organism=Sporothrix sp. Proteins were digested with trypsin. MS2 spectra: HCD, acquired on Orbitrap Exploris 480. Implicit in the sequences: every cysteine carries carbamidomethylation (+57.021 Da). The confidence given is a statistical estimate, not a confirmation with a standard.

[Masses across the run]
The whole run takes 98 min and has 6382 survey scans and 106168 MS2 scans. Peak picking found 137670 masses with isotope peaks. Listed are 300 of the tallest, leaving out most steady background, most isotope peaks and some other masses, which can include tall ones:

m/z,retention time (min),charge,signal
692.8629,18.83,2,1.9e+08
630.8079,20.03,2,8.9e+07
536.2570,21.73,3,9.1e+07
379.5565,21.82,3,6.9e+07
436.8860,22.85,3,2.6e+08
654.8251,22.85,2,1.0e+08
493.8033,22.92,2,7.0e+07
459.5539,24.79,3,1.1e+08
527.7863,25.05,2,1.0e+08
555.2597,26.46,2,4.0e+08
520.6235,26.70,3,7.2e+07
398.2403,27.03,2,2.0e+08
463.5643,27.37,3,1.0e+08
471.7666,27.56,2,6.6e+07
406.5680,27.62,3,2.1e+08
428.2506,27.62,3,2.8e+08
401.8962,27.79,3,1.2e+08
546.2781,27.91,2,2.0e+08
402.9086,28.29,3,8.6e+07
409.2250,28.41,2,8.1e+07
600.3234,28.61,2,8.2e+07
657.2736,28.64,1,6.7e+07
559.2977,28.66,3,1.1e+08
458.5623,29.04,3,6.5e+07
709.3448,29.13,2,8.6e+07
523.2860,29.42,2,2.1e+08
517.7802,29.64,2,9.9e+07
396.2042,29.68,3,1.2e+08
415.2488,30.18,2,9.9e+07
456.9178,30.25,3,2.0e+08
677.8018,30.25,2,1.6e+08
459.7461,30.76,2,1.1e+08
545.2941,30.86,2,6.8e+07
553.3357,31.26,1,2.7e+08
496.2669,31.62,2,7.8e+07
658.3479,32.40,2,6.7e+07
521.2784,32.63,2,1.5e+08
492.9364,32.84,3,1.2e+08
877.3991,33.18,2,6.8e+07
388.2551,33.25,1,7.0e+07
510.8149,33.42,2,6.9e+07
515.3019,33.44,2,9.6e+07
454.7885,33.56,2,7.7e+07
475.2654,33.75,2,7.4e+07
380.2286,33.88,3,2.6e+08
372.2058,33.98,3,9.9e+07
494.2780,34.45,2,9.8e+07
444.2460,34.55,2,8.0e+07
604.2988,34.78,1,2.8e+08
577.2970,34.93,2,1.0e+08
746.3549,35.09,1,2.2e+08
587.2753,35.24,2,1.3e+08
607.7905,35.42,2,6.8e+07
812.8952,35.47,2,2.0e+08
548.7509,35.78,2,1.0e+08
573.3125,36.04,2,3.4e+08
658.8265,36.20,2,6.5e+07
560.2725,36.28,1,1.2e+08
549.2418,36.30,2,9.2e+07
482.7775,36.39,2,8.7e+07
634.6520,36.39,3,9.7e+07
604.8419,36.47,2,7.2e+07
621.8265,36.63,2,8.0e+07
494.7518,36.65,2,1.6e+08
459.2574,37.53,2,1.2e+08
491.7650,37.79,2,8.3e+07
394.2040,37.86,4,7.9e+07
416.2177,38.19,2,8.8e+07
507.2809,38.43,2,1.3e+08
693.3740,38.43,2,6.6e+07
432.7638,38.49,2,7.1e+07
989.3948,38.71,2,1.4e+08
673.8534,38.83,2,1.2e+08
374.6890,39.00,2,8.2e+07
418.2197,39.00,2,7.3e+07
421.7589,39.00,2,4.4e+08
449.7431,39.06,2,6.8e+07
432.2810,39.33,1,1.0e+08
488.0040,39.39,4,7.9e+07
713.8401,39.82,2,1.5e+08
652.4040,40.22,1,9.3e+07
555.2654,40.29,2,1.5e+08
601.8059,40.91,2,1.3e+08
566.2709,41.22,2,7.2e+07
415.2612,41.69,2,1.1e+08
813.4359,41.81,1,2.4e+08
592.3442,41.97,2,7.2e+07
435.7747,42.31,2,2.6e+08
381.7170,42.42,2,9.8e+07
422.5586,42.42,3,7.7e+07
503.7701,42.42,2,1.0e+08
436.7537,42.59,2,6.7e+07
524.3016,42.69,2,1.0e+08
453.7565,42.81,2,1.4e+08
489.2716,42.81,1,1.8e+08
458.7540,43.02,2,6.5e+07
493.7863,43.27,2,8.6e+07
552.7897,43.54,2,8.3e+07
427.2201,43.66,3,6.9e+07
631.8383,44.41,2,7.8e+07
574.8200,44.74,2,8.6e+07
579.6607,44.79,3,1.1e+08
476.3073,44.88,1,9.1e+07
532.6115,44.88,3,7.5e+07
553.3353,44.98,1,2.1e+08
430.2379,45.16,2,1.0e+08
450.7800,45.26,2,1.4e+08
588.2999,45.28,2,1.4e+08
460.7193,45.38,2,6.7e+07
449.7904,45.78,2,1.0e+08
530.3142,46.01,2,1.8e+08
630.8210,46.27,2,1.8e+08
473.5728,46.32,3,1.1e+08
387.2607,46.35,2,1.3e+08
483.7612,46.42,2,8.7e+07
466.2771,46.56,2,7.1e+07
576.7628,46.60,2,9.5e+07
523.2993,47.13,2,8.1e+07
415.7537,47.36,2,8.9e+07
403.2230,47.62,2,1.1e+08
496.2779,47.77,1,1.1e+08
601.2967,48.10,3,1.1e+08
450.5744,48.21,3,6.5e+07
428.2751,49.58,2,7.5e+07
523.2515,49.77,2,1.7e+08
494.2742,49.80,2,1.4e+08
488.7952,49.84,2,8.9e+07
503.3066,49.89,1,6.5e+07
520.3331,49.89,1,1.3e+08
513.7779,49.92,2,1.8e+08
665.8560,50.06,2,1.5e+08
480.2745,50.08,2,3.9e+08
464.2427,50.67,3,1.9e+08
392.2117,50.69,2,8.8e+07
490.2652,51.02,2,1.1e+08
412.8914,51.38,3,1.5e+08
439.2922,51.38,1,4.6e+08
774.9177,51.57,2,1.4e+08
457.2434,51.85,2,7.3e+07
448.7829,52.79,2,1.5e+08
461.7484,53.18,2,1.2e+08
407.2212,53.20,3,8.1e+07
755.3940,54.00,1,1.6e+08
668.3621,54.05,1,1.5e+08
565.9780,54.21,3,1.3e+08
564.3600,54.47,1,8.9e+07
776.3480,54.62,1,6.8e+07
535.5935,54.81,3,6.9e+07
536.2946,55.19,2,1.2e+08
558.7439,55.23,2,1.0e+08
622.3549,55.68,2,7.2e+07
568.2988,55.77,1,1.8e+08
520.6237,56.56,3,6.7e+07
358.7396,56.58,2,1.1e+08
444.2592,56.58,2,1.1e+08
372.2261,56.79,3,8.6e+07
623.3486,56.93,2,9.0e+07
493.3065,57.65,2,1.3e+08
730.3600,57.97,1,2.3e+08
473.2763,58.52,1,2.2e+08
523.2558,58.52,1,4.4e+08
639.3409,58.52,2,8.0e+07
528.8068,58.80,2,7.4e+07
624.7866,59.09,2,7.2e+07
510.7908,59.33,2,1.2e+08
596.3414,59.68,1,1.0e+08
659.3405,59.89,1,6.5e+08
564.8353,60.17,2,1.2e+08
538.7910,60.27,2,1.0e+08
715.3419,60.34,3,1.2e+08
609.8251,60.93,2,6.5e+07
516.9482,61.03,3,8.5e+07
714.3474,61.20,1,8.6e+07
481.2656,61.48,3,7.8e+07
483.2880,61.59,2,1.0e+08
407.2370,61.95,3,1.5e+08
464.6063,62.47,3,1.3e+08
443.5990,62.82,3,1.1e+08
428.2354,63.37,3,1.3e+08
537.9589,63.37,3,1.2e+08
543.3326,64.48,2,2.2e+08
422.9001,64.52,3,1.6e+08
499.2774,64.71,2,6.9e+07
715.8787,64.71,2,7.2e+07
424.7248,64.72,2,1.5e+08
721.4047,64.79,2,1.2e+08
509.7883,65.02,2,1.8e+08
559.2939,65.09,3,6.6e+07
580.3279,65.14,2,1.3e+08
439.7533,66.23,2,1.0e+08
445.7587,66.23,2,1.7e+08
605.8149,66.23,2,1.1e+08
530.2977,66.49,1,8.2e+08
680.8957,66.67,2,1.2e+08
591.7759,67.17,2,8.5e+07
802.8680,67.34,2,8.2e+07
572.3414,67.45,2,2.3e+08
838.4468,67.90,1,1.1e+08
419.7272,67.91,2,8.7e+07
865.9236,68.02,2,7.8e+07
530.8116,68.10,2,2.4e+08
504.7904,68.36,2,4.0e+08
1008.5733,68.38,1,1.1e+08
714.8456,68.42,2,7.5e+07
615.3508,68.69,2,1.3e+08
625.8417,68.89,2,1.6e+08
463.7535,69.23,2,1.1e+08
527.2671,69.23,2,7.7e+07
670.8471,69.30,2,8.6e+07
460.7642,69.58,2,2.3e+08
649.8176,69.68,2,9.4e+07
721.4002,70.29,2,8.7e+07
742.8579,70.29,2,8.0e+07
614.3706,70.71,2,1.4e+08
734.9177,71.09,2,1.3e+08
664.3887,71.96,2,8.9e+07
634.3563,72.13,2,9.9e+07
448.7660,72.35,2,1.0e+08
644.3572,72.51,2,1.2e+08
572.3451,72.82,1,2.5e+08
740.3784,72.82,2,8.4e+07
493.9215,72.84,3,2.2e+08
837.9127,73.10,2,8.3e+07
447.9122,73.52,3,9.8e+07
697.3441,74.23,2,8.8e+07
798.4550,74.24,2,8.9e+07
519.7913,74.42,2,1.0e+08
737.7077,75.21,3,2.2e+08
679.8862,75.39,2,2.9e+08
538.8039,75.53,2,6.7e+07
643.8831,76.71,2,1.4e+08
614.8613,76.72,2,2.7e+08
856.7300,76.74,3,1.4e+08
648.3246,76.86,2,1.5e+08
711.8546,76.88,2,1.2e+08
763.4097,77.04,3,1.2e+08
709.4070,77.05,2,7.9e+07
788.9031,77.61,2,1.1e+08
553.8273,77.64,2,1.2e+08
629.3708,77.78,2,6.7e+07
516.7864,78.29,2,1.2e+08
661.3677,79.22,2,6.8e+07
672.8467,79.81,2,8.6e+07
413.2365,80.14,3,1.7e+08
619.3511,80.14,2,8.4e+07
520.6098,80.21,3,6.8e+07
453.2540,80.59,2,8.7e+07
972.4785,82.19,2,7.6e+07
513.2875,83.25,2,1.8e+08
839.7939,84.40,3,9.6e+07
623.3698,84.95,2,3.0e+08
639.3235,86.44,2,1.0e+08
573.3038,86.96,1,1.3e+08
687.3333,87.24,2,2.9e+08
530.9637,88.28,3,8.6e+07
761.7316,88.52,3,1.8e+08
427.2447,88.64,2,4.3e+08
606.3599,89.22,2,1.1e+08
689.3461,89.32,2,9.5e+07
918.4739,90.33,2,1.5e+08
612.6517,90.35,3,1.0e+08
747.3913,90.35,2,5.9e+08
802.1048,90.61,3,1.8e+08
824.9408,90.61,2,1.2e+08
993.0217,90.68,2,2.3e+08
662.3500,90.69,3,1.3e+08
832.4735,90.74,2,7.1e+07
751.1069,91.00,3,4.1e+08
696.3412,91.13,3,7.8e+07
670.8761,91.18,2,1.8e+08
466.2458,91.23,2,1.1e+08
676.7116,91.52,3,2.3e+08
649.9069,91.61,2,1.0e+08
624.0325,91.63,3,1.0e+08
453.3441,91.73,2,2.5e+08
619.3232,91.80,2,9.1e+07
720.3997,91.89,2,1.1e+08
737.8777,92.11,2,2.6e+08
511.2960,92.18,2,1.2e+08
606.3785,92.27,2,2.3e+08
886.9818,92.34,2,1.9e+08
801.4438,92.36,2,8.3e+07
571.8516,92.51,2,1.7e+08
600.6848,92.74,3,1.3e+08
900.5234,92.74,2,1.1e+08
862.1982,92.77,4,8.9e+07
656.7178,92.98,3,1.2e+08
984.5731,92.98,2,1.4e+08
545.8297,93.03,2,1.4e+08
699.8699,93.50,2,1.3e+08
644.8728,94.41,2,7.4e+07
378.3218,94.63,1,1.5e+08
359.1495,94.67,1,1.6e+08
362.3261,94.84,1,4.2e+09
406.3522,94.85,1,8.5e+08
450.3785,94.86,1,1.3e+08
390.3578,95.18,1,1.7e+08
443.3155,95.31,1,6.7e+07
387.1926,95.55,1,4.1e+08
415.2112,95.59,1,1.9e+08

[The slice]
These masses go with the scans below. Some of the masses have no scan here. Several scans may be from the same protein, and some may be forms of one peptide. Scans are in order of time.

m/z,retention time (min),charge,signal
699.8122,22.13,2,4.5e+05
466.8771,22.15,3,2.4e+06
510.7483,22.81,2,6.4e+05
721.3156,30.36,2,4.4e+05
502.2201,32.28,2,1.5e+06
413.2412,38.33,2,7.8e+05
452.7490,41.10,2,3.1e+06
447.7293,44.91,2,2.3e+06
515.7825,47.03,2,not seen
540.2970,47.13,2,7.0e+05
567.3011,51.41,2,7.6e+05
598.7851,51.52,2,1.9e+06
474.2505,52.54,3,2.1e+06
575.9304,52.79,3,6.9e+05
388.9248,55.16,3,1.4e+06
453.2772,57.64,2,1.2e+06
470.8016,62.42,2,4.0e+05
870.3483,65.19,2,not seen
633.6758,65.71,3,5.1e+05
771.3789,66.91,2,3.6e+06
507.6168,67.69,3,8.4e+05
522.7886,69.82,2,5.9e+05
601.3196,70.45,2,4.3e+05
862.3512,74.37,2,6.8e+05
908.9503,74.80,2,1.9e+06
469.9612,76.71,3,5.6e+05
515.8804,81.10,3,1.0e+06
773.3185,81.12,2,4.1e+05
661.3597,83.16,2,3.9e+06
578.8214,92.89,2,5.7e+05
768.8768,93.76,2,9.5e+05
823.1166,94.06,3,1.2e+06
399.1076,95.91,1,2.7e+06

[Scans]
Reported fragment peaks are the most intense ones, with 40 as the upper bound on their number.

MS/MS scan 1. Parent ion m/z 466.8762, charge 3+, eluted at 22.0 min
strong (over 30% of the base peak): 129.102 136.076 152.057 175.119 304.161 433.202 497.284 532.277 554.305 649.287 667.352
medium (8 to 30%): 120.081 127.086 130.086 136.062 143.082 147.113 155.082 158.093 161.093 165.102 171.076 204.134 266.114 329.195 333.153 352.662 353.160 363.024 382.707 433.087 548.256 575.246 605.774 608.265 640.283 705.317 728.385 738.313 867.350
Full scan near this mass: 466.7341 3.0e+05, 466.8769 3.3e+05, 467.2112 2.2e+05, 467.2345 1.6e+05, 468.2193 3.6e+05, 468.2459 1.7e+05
Best candidate: TSDRDYEVEER 99%
Protein: BAR adaptor protein Hob3 (hob3, A0ABP0CMN3, Sporothrix eucalyptigena)
Annotation:
imm(Y) 136.076
y1-NH3 158.093
a2 161.093
b2-H2O 171.076
y1 175.119
y2 304.161
y3 433.202
y4 532.277
y8++ 548.256
b5 575.246
y9++ 605.774
y10-H2O++ 640.283
y10++ 649.287
b6 738.313
b7 867.350

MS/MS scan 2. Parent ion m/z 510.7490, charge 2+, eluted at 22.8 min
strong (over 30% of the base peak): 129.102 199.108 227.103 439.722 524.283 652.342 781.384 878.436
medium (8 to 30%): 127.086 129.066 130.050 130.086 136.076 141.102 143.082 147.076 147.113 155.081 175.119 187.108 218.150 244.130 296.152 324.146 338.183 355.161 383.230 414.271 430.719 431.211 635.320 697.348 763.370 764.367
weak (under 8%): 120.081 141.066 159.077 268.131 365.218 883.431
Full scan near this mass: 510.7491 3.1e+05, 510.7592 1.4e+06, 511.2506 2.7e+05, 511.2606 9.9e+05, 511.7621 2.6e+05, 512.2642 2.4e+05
Best candidate: HWAAAYSSK 90%
Protein: phenylalanine--tRNA ligase (FRS1, A0ABP0D3Z7, Sporothrix epigloea)
Annotation:
y1-H2O 129.102
y1-NH3 130.086
imm(Y) 136.076
y1 147.113
a2 296.152
b2 324.146
y7 697.348
y8 883.431

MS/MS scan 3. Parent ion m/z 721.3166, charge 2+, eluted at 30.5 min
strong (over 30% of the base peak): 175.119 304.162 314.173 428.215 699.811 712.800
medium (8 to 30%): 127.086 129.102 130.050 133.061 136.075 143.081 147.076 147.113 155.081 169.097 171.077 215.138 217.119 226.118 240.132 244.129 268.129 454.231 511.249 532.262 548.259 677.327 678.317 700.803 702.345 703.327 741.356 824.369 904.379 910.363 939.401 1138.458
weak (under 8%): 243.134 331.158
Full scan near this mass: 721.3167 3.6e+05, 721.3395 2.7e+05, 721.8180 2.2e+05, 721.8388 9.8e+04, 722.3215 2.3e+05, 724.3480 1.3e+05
Against scan 1, the neutral mass is about 43.01 Da heavier. Shared peaks include that scan's y1, y2 and y8++. Moved by the same mass: that scan's b7 to 910.363.
Best candidate: [Carbamyl]-TSDRDYEVEER 80%
Protein: BAR adaptor protein Hob3 (hob3, A0ABP0CMN3, Sporothrix eucalyptigena), if the peptide is right
Annotation:
imm(Y) 136.075
y1 175.119
y2 304.162
y5++ 331.158
y8++ 548.259
prec-NH3++ 712.800
y6 824.369
b7 910.363
y7 939.401
b9 1138.458

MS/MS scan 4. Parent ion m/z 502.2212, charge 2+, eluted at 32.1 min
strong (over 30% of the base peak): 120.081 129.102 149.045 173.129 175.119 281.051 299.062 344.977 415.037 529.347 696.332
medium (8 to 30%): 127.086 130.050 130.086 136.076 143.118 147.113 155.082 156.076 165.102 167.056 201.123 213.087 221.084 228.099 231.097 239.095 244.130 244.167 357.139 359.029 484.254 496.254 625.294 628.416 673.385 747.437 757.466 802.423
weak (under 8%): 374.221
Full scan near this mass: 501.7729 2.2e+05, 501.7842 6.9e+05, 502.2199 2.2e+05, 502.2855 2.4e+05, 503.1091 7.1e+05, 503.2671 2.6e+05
Best candidate: FCAEAYSR 98%
Protein: BAR adaptor protein Hob3 (hob3, A0ABP0CMN3, Sporothrix eucalyptigena)
Annotation:
imm(F) 120.081
imm(Y) 136.076
y1 175.119
y4 496.254
y5 625.294
y6 696.332

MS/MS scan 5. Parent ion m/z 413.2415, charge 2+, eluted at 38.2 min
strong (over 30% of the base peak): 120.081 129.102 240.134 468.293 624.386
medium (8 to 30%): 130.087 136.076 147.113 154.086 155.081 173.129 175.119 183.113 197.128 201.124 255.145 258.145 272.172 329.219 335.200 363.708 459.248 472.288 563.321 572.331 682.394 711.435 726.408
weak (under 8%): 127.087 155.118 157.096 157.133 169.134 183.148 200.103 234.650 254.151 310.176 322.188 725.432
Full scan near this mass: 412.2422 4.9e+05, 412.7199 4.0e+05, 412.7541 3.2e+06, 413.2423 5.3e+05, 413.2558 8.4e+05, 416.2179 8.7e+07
Best candidate: VGPLHFR 99%
Protein: AAA ATPase afg3 (AFG3, A0ABP0E0K2, Sporothrix epigloea)
Annotation:
imm(F) 120.081
a2 129.102
b2 157.096
y1 175.119
b3 254.151
y2 322.188
y5++ 335.200
y6++ 363.708
y3 459.248
y4 572.331
y6 726.408

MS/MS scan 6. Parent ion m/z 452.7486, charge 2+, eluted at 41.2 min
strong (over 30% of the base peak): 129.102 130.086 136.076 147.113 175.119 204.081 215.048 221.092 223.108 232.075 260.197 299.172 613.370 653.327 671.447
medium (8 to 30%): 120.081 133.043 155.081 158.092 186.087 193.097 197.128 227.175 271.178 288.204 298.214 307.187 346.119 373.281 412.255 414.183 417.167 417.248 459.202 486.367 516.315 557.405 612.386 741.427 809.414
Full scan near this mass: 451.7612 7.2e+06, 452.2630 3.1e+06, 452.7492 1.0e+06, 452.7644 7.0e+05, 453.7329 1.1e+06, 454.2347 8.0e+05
Best candidate: YGAPVELR 99%
Protein: AAA ATPase afg3 (AFG3, A0ABP0E0K2, Sporothrix epigloea)
Annotation:
imm(Y) 136.076
y1-NH3 158.092
y1 175.119
a2 193.097
b2 221.092
y2-NH3 271.178
y2 288.204
y5++ 307.187
y3 417.248
y4 516.315
y5 613.370
y7 741.427
Apparently also in the isolation window: ACNALLLK (2+, m/z 451.76): y1 147.113, b2 232.075, y2 260.197, b3 346.119, y3 373.281, y4 486.367, y5 557.405, y6 671.447

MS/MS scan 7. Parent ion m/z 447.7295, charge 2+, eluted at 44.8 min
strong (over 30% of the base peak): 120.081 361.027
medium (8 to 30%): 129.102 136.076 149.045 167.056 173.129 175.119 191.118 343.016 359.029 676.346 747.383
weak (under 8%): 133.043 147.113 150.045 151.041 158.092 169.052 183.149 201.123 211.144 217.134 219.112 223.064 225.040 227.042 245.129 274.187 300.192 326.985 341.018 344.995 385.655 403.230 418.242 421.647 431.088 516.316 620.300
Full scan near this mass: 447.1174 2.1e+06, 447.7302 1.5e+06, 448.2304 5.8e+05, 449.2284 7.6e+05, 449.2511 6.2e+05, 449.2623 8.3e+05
Best candidate: FACLEVR 99%
Protein: UDP-N-acetylglucosamine diphosphorylase (UAP1, A0ABP0AU47, Sporothrix eucalyptigena)
Annotation:
imm(F) 120.081
imm(C(cam)) 133.043
y1-NH3 158.092
y1 175.119
a2 191.118
b2 219.112
y2 274.187
y3 403.230
y4 516.316
y5 676.346
y6 747.383

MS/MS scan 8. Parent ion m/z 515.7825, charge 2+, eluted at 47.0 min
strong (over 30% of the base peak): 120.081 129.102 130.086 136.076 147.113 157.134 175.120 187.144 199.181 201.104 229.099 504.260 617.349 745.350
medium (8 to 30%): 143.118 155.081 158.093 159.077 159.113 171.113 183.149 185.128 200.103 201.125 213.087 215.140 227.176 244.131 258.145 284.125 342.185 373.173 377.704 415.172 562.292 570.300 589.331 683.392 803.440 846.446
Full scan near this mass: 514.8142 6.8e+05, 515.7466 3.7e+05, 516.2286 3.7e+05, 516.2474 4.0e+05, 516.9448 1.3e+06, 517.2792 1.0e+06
Best candidate: LNDVLDVSR 35%; LLRDEQEK 10%
The evidence is split between these peptides.
Protein: Adenylate cyclase (SEUCBS140593_003301, A0ABP0BDZ9, Sporothrix eucalyptigena), if the peptide is right
Annotation (best match):
y1-NH3 158.093
y1 175.120
y5 589.331
y7 803.440

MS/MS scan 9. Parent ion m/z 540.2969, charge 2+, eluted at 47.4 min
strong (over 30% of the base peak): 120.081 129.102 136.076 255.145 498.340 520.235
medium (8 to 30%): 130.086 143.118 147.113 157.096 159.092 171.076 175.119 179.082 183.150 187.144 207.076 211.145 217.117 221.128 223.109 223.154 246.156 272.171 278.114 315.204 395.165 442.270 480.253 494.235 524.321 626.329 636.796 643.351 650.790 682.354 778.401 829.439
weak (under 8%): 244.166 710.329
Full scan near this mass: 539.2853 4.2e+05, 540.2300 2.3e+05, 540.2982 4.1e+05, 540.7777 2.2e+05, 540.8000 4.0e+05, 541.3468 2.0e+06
Best candidate: ITNTFAGSLR 25%
Protein: Adenylate cyclase (SEUCBS140593_003301, A0ABP0BDZ9, Sporothrix eucalyptigena), if the peptide is right
Annotation:
imm(F) 120.081
y1 175.119
a2 187.144

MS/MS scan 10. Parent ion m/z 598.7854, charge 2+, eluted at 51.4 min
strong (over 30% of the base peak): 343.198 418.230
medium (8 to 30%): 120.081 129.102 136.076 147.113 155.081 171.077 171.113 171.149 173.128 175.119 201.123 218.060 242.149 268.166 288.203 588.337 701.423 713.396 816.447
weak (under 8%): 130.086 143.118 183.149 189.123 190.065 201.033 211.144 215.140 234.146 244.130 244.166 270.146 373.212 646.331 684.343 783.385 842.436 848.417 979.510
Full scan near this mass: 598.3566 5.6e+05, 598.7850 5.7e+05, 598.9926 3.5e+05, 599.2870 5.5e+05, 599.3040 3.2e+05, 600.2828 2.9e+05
Best candidate: GCYDIGLPSSK 99%
Protein: UDP-N-acetylglucosamine diphosphorylase (UAP1, A0ABP0AU47, Sporothrix eucalyptigena)
Annotation:
y1-H2O 129.102
y1-NH3 130.086
imm(Y) 136.076
y1 147.113
a2 190.065
b2 218.060
y2 234.146
GLP internal 268.166
y4 418.230
y6 588.337
y7 701.423
y8 816.447
y9 979.510

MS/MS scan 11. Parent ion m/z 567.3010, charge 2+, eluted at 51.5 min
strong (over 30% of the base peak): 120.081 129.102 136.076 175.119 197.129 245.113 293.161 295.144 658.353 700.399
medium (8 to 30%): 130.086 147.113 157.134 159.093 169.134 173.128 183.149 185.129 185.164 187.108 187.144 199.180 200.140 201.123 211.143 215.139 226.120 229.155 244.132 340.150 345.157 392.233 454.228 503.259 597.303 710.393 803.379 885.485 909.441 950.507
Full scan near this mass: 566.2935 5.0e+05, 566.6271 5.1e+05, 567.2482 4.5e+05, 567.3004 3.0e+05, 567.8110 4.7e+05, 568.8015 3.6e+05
Best candidate: FTNLPADISR 90%
Protein: Adenylate cyclase (SEUCBS140593_003301, A0ABP0BDZ9, Sporothrix eucalyptigena)
Annotation:
imm(F) 120.081
y1 175.119
b3-H2O 345.157
y6 658.353
y8 885.485

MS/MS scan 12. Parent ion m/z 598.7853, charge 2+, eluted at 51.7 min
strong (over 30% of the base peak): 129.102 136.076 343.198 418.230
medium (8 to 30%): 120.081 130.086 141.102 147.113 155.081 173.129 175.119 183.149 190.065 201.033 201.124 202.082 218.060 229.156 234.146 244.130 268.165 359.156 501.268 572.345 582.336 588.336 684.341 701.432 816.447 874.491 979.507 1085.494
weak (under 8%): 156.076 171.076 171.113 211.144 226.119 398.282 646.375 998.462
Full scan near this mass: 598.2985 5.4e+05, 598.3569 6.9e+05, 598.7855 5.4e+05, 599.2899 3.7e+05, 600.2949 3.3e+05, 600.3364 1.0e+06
Same precursor as scan 10 and at about the same time. Recurring here: that scan's b2, y1, y2, y4, y6, y8 and y9.
Best candidate: GCYDIGLPSSK 99%
Protein: UDP-N-acetylglucosamine diphosphorylase (UAP1, A0ABP0AU47, Sporothrix eucalyptigena)
Annotation:
y1-H2O 129.102
y1-NH3 130.086
imm(Y) 136.076
y1 147.113
a2 190.065
b2 218.060
y2 234.146
GLP internal 268.165
y4 418.230
y6 588.336
y8 816.447
y9 979.507

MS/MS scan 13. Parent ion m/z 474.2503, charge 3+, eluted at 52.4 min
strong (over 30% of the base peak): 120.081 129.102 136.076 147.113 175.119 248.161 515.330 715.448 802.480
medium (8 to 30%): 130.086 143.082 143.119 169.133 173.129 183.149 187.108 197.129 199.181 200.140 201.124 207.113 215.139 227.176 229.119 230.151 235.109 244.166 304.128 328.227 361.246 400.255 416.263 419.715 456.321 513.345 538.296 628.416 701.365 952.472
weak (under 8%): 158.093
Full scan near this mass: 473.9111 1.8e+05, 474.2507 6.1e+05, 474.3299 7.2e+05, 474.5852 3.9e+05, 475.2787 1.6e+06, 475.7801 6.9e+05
Best candidate: AANIVNHYYSLR 99%
Protein: UDP-N-acetylglucosamine diphosphorylase (UAP1, A0ABP0AU47, Sporothrix eucalyptigena)
Annotation:
imm(Y) 136.076
b2 143.082
y1-NH3 158.093
y1 175.119
y6++ 419.715
y4 538.296
y5 701.365
y7 952.472

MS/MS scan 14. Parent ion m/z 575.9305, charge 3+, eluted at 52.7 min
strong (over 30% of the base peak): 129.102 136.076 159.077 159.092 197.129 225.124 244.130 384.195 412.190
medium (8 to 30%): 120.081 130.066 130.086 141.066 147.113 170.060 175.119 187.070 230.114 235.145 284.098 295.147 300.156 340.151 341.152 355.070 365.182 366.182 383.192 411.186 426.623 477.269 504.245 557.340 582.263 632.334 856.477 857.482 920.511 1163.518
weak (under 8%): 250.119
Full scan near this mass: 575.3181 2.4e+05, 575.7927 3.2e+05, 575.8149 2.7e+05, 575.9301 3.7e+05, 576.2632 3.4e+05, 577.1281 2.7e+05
Best candidate: WNYVSDDDVKDVDR 90%
Protein: alpha-glucosidase (ROT2, A0ABP0CHI1, Sporothrix eucalyptigena)
Annotation:
imm(Y) 136.076
imm(W) 159.092
y1 175.119
y4 504.245
y10++ 582.263
y5 632.334
y10 1163.518

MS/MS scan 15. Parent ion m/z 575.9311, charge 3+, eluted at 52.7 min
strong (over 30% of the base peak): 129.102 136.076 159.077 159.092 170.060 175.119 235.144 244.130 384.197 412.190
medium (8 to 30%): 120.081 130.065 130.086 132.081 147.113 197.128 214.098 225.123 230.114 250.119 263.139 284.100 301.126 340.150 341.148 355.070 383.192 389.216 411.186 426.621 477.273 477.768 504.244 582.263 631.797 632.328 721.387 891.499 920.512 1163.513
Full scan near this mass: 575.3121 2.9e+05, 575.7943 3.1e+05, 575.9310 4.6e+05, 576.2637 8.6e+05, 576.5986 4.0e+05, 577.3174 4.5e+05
The same precursor as scan 14 and at about the same time. The peaks in common include scan 14's y1, y4, y5, y10 and y10++.
Best candidate: WNYVSDDDVKDVDR 99%
Protein: alpha-glucosidase (ROT2, A0ABP0CHI1, Sporothrix eucalyptigena)
Annotation:
imm(Y) 136.076
imm(W) 159.092
y1 175.119
b2-NH3 284.100
b2 301.126
y3 389.216
y4 504.244
y10++ 582.263
y11++ 631.797
y5 632.328
y10 1163.513

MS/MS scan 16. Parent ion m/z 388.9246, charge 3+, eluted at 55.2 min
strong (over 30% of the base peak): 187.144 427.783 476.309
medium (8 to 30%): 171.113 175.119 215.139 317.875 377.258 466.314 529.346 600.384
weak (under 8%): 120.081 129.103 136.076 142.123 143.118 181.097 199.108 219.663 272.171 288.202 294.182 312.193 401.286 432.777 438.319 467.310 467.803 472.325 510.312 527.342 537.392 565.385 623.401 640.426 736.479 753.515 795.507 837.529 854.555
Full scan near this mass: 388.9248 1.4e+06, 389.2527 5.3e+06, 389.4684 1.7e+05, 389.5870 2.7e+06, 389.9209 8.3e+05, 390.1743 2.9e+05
Best candidate: VRPLVAGAILR 99%
Protein: phenylalanine--tRNA ligase (FRS1, A0ABP0D3Z7, Sporothrix epigloea)
Annotation:
b2-NH3++ 120.081
y1 175.119
y2 288.202
y3 401.286
a4 438.319
b4 466.314
y4 472.325
y5 529.346
b5 565.385
y6 600.384
y8-NH3 795.507
Apparently also in the isolation window: TLPTLIVRPR (3+, m/z 389.25): b2 215.139, y2 272.171, b3 312.193, y4 527.342, y5 640.426, y6 753.515, y7 854.555

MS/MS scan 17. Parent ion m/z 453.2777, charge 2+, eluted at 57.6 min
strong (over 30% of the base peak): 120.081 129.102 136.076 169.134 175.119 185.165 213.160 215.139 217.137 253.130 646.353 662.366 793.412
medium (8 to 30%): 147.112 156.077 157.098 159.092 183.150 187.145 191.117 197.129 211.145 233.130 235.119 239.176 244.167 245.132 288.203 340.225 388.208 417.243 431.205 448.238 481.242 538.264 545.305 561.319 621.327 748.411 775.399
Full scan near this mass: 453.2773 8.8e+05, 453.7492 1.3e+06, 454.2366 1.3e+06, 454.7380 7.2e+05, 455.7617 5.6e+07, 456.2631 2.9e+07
Best candidate: LVVIIDPH 98%
Protein: alpha-glucosidase (ROT2, A0ABP0CHI1, Sporothrix eucalyptigena)
Annotation:
y1 156.077
a2 185.165
b2 213.160
y2-H2O 235.119
y2 253.130
y4 481.242

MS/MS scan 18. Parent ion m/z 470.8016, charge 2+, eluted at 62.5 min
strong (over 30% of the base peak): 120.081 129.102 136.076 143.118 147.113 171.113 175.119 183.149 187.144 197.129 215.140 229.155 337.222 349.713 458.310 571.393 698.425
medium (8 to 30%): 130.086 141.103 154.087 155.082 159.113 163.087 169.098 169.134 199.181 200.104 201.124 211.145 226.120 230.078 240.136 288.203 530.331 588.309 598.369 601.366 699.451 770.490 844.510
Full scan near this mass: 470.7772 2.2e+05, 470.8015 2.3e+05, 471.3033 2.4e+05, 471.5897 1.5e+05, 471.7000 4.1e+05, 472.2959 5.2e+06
Best candidate: GLAQIGIIR 99%
Protein: Lysophospholipase NTE1 (NTE1, A0ABP0CFY0, Sporothrix eucalyptigena)
Annotation:
a2 143.118
b2 171.113
y1 175.119
y2 288.203
y4 458.310
y5 571.393
y6 699.451
y7 770.490

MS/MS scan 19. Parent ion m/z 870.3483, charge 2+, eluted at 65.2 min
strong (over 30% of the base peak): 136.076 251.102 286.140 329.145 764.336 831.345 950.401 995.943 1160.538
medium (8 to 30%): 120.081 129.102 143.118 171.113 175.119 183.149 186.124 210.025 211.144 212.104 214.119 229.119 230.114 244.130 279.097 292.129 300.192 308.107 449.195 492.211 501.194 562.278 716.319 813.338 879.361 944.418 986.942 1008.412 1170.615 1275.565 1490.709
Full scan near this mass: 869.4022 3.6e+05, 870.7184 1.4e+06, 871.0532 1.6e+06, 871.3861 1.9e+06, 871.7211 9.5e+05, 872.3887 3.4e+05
Best candidate: FCNYFPDVNECM[Oxidation]K 60%
Protein: BAR adaptor protein Hob3 (hob3, A0ABP0CMN3, Sporothrix eucalyptigena), if the peptide is right
Annotation:
imm(F) 120.081
y1-H2O 129.102
imm(Y) 136.076
b2 308.107
y8-CH4SO 944.418
y8 1008.412

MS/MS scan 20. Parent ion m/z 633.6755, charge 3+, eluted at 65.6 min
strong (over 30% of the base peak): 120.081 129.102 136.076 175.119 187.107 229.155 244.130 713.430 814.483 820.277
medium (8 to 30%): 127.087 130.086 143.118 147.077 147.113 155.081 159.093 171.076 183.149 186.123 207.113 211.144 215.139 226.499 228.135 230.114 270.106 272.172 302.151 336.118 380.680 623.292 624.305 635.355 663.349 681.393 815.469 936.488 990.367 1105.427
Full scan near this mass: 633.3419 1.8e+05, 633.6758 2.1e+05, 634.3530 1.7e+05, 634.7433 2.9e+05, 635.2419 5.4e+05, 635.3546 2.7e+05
Best candidate: NPHWVAEHITPASLAVR at M+1 60%; ELKSLREWNLPEAWK 10%
The evidence is split between these peptides.
Protein: Endonuclease (NUC1, A0ABP0BVF5, Sporothrix eucalyptigena), if the peptide is right
Annotation (best match):
imm(W) 159.093
y1 175.119
y7 713.430
y8 814.483

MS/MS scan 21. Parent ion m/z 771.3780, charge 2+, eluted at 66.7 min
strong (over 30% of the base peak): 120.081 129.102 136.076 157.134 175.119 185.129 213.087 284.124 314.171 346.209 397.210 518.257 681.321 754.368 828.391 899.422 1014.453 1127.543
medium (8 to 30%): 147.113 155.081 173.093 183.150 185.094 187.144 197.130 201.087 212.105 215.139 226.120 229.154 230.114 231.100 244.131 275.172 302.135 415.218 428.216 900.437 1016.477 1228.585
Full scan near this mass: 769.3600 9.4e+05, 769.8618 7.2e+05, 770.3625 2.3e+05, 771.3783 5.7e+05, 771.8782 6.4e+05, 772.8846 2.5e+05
Best candidate: IAETIDAFYGDAGAK 99%
Protein: BAR adaptor protein Hob3 (hob3, A0ABP0CMN3, Sporothrix eucalyptigena)
Annotation:
imm(F) 120.081
y1-H2O 129.102
imm(Y) 136.076
y1 147.113
a2 157.134
AE-CO internal 173.093
b2 185.129
TI-CO internal 187.144
TI-H2O internal 197.130
AE internal 201.087
ET-H2O internal 213.087
TI internal 215.139
ET internal 231.100
y3 275.172
AET-H2O internal 284.124
AET internal 302.135
b3 314.171
y4 346.209
b4-H2O 397.210
b4 415.218
y6 518.257
y7 681.321
y8 828.391
y9 899.422
y10 1014.453
y11 1127.543
y12 1228.585

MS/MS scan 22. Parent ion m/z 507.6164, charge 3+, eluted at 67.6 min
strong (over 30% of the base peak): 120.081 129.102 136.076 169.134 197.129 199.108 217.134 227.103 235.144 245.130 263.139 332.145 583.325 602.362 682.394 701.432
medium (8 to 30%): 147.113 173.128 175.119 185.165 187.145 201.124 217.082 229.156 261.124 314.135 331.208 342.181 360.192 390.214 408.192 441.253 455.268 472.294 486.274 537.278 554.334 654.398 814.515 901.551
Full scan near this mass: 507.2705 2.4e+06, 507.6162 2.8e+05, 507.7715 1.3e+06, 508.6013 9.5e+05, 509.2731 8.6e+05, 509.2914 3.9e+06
Best candidate: unknown

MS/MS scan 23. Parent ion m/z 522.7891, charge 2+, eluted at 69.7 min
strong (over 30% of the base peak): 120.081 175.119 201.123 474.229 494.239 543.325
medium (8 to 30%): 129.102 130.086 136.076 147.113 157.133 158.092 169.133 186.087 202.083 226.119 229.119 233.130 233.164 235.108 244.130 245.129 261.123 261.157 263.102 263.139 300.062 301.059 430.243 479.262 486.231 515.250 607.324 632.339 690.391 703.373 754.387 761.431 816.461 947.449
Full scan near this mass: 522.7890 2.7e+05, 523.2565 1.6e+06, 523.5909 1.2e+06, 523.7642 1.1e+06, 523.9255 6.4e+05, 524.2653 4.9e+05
Best candidate: no confident match

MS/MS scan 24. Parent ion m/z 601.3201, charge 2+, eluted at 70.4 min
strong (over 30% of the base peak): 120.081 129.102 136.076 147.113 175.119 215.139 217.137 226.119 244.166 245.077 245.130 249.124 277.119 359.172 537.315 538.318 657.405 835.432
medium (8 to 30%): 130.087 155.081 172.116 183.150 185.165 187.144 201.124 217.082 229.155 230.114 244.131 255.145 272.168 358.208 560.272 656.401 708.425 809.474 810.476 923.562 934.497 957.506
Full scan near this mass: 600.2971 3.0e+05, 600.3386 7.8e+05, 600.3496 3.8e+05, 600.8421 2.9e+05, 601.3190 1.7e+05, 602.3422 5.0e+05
Best candidate: MLANLVYSYK 90%
Protein: Proteasome subunit beta (PRE2, A0ABP0C7N0, Sporothrix eucalyptigena)
Annotation:
y1-H2O 129.102
y1-NH3 130.087
imm(Y) 136.076
y1 147.113
a2 217.137
b2 245.130
y4 560.272
y8 957.506

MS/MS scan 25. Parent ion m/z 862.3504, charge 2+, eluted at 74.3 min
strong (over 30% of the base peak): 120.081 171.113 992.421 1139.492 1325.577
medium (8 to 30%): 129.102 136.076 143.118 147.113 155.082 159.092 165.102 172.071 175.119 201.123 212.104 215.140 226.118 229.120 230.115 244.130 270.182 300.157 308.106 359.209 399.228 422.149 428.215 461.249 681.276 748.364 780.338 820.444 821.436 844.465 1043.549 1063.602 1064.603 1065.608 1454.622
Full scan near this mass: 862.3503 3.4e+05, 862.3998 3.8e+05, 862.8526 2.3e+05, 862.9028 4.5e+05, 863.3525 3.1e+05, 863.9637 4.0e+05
Best candidate: FCNYFPDVNECMK 99%
Protein: BAR adaptor protein Hob3 (hob3, A0ABP0CMN3, Sporothrix eucalyptigena)
Annotation:
imm(F) 120.081
y1-H2O 129.102
imm(Y) 136.076
y1 147.113
b2 308.106
b3 422.149
y5 681.276
y6 780.338
y8 992.421
y9 1139.492

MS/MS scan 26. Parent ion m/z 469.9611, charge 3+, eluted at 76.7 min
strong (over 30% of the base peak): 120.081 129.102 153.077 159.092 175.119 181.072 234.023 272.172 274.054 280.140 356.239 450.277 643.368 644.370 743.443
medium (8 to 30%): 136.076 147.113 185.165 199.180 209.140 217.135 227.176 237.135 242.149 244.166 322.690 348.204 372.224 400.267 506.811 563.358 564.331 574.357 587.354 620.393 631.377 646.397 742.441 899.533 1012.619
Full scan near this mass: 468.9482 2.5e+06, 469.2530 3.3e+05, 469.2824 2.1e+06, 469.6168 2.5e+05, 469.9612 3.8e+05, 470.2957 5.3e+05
Best candidate: RPPVLTIGSILNK 99%
Protein: Maintenance of mitochondrial morphology protein 1 (MMM1, A0ABP0BV61, Sporothrix eucalyptigena)
Annotation:
y1-H2O 129.102
y1 147.113
b4-NH3++ 217.135
b2-NH3 237.135
y4++ 244.166
b4 450.277
b5 563.358
y5 574.357
y6 631.377
b6-H2O 646.397

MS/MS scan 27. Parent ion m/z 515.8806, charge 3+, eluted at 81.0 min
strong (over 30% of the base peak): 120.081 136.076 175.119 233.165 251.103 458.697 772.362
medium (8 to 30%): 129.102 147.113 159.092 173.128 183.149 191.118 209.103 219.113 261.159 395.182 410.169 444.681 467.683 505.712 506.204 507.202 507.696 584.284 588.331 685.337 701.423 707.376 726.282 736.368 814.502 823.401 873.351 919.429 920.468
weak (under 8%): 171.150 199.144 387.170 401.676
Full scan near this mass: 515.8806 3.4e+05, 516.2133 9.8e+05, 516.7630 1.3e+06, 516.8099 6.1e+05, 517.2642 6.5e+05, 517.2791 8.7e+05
Best candidate: DYWAHFEDFCR 90%
Protein: Endonuclease (NUC1, A0ABP0BVF5, Sporothrix eucalyptigena)
Annotation:
imm(F) 120.081
imm(Y) 136.076
imm(W) 159.092
y1 175.119
a2 251.103
WAH internal 395.182
b6-H2O++ 401.676
y7++ 505.712
y5 726.282
y6 873.351

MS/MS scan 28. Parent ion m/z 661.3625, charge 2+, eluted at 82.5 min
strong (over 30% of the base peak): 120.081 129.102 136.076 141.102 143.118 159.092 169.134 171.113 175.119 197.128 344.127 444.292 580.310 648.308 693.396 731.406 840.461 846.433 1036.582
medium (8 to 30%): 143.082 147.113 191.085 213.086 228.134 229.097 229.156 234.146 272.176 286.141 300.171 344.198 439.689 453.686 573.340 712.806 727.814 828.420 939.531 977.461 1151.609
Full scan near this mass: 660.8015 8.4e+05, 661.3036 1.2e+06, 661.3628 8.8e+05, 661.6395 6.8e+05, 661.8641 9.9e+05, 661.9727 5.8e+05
Best candidate: VADPVFLGFAASK 99%
Protein: UDP-N-acetylglucosamine diphosphorylase (UAP1, A0ABP0AU47, Sporothrix eucalyptigena)
Annotation:
imm(F) 120.081
y1-H2O 129.102
a2 143.118
y1 147.113
b2 171.113
y2 234.146
b3 286.141
PVF internal 344.198
y6 580.310
y7 693.396
y8 840.461
y9 939.531
y10 1036.582
y11 1151.609

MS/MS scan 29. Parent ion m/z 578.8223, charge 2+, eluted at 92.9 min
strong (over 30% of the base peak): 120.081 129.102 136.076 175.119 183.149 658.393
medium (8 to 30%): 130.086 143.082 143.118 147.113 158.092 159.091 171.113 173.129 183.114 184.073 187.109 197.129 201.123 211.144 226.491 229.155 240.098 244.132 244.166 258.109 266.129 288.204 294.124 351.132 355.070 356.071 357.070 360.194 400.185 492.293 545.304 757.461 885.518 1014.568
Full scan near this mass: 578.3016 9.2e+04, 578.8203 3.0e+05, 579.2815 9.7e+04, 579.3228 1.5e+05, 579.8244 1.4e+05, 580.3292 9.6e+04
Best candidate: [Carbamyl]-VEQVLQEIR 90%
Protein: BAR adaptor protein Hob3 (hob3, A0ABP0CMN3, Sporothrix eucalyptigena)
Annotation:
b1 143.082
y1-NH3 158.092
y1 175.119
a2 244.132
y2 288.204
b3 400.185
y4 545.304
y5 658.393
y6 757.461
y7 885.518
y8 1014.568

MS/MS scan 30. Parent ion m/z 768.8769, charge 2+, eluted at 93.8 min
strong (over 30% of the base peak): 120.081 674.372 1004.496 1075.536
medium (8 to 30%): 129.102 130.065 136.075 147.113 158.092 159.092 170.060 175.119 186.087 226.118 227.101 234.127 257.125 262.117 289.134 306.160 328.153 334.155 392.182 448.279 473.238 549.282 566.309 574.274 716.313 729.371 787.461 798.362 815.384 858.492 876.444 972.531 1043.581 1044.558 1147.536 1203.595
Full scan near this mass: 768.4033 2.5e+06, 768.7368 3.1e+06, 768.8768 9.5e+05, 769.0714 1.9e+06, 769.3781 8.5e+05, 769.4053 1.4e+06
Best candidate: WFQAGAFYPFFR 99%
Protein: alpha-glucosidase (ROT2, A0ABP0CHI1, Sporothrix eucalyptigena)
Annotation:
imm(F) 120.081
imm(Y) 136.075
y1-NH3 158.092
imm(W) 159.092
y1 175.119
QAG internal 257.125
a2 306.160
b2 334.155
y4-NH3 549.282
y4 566.309
y5 729.371
y6 876.444
y8 1004.496
y9 1075.536
y10 1203.595

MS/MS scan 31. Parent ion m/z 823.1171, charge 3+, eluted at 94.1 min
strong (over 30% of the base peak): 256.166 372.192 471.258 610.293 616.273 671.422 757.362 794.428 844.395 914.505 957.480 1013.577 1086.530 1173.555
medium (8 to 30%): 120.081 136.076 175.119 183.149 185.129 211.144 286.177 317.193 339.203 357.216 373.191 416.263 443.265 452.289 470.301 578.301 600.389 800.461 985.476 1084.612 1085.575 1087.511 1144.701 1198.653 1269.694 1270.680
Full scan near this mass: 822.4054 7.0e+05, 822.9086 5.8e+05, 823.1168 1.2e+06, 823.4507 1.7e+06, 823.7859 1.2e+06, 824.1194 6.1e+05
Best candidate: LAALTPGFAGADIANAVNEAALVAAR 98%
Protein: AAA ATPase afg3 (AFG3, A0ABP0E0K2, Sporothrix epigloea)
Annotation:
imm(F) 120.081
y1 175.119
b2 185.129
b3 256.166
ALT internal 286.177
y3 317.193
AALT internal 357.216
PGFA internal 373.191
y4 416.263
b5-H2O 452.289
b5 470.301
y6 600.389
y7 671.422
y8 800.461
y9 914.505
y10 1013.577
y11 1084.612
b12 1085.575
b13 1198.653
b14 1269.694

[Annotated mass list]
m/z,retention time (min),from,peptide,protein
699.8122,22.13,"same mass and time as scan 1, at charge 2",TSDRDYEVEER,hob3
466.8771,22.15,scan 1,TSDRDYEVEER,hob3
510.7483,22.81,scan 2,HWAAAYSSK,FRS1
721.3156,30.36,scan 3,[Carbamyl]-TSDRDYEVEER (uncertain),"hob3, if the peptide is right"
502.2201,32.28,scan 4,FCAEAYSR,hob3
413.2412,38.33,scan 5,VGPLHFR,AFG3
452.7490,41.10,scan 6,YGAPVELR,AFG3
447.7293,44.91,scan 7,FACLEVR,UAP1
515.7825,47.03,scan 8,LNDVLDVSR (only a guess),"Adenylate cyclase (A0ABP0BDZ9), if the peptide is right"
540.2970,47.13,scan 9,ITNTFAGSLR (only a guess),"Adenylate cyclase (A0ABP0BDZ9), if the peptide is right"
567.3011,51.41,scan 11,FTNLPADISR,Adenylate cyclase (A0ABP0BDZ9)
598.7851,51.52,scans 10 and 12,GCYDIGLPSSK,UAP1
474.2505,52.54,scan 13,AANIVNHYYSLR,UAP1
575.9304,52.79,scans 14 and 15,WNYVSDDDVKDVDR,ROT2
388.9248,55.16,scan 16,VRPLVAGAILR,FRS1
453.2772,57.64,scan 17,LVVIIDPH,ROT2
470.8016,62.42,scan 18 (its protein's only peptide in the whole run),GLAQIGIIR,NTE1 (rests on one peptide)
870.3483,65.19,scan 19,FCNYFPDVNECM[Oxidation]K (uncertain),"hob3, if the peptide is right"
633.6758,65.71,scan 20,NPHWVAEHITPASLAVR at M+1 (uncertain),"NUC1, if the peptide is right"
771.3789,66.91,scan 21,IAETIDAFYGDAGAK,hob3
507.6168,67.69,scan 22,unknown,-
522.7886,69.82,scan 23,unknown,-
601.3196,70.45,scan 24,MLANLVYSYK,PRE2
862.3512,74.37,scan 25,FCNYFPDVNECMK,hob3
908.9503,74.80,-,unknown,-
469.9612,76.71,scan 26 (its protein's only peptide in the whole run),RPPVLTIGSILNK,MMM1 (rests on one peptide)
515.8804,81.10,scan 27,DYWAHFEDFCR,NUC1
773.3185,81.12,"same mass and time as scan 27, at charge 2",DYWAHFEDFCR,NUC1
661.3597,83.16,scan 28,VADPVFLGFAASK,UAP1
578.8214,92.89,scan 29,[Carbamyl]-VEQVLQEIR,hob3
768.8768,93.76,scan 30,WFQAGAFYPFFR,ROT2
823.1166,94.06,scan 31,LAALTPGFAGADIANAVNEAALVAAR,AFG3
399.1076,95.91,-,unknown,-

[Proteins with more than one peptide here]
- Scans 1, 4, 21, 25 and 29: 5 peptides of BAR adaptor protein Hob3 (hob3, A0ABP0CMN3, Sporothrix eucalyptigena). These scans cover residues 27-37, 70-84, 121-133, 213-220 and 245-253 of its 261 residues. Scans 3 and 19 may belong here too.
- Scans 2 and 16: 2 peptides of phenylalanine--tRNA ligase (FRS1, A0ABP0D3Z7, Sporothrix epigloea). These scans cover residues 108-118 and 489-497 of its 610 residues.
- Scans 5, 6 and 31: 3 peptides of AAA ATPase afg3 (AFG3, A0ABP0E0K2, Sporothrix epigloea). These scans cover residues 217-224, 717-742 and 880-886 of its 1005 residues.
- Scans 7, 10, 12, 13 and 28: 4 peptides of UDP-N-acetylglucosamine diphosphorylase (UAP1, A0ABP0AU47, Sporothrix eucalyptigena). These scans cover residues 124-134, 256-268, 324-335 and 393-399 of its 486 residues.
- Scans 14, 15, 17 and 30: 3 peptides of alpha-glucosidase (ROT2, A0ABP0CHI1, Sporothrix eucalyptigena). These scans cover residues 406-419, 468-475 and 669-680 of its 969 residues.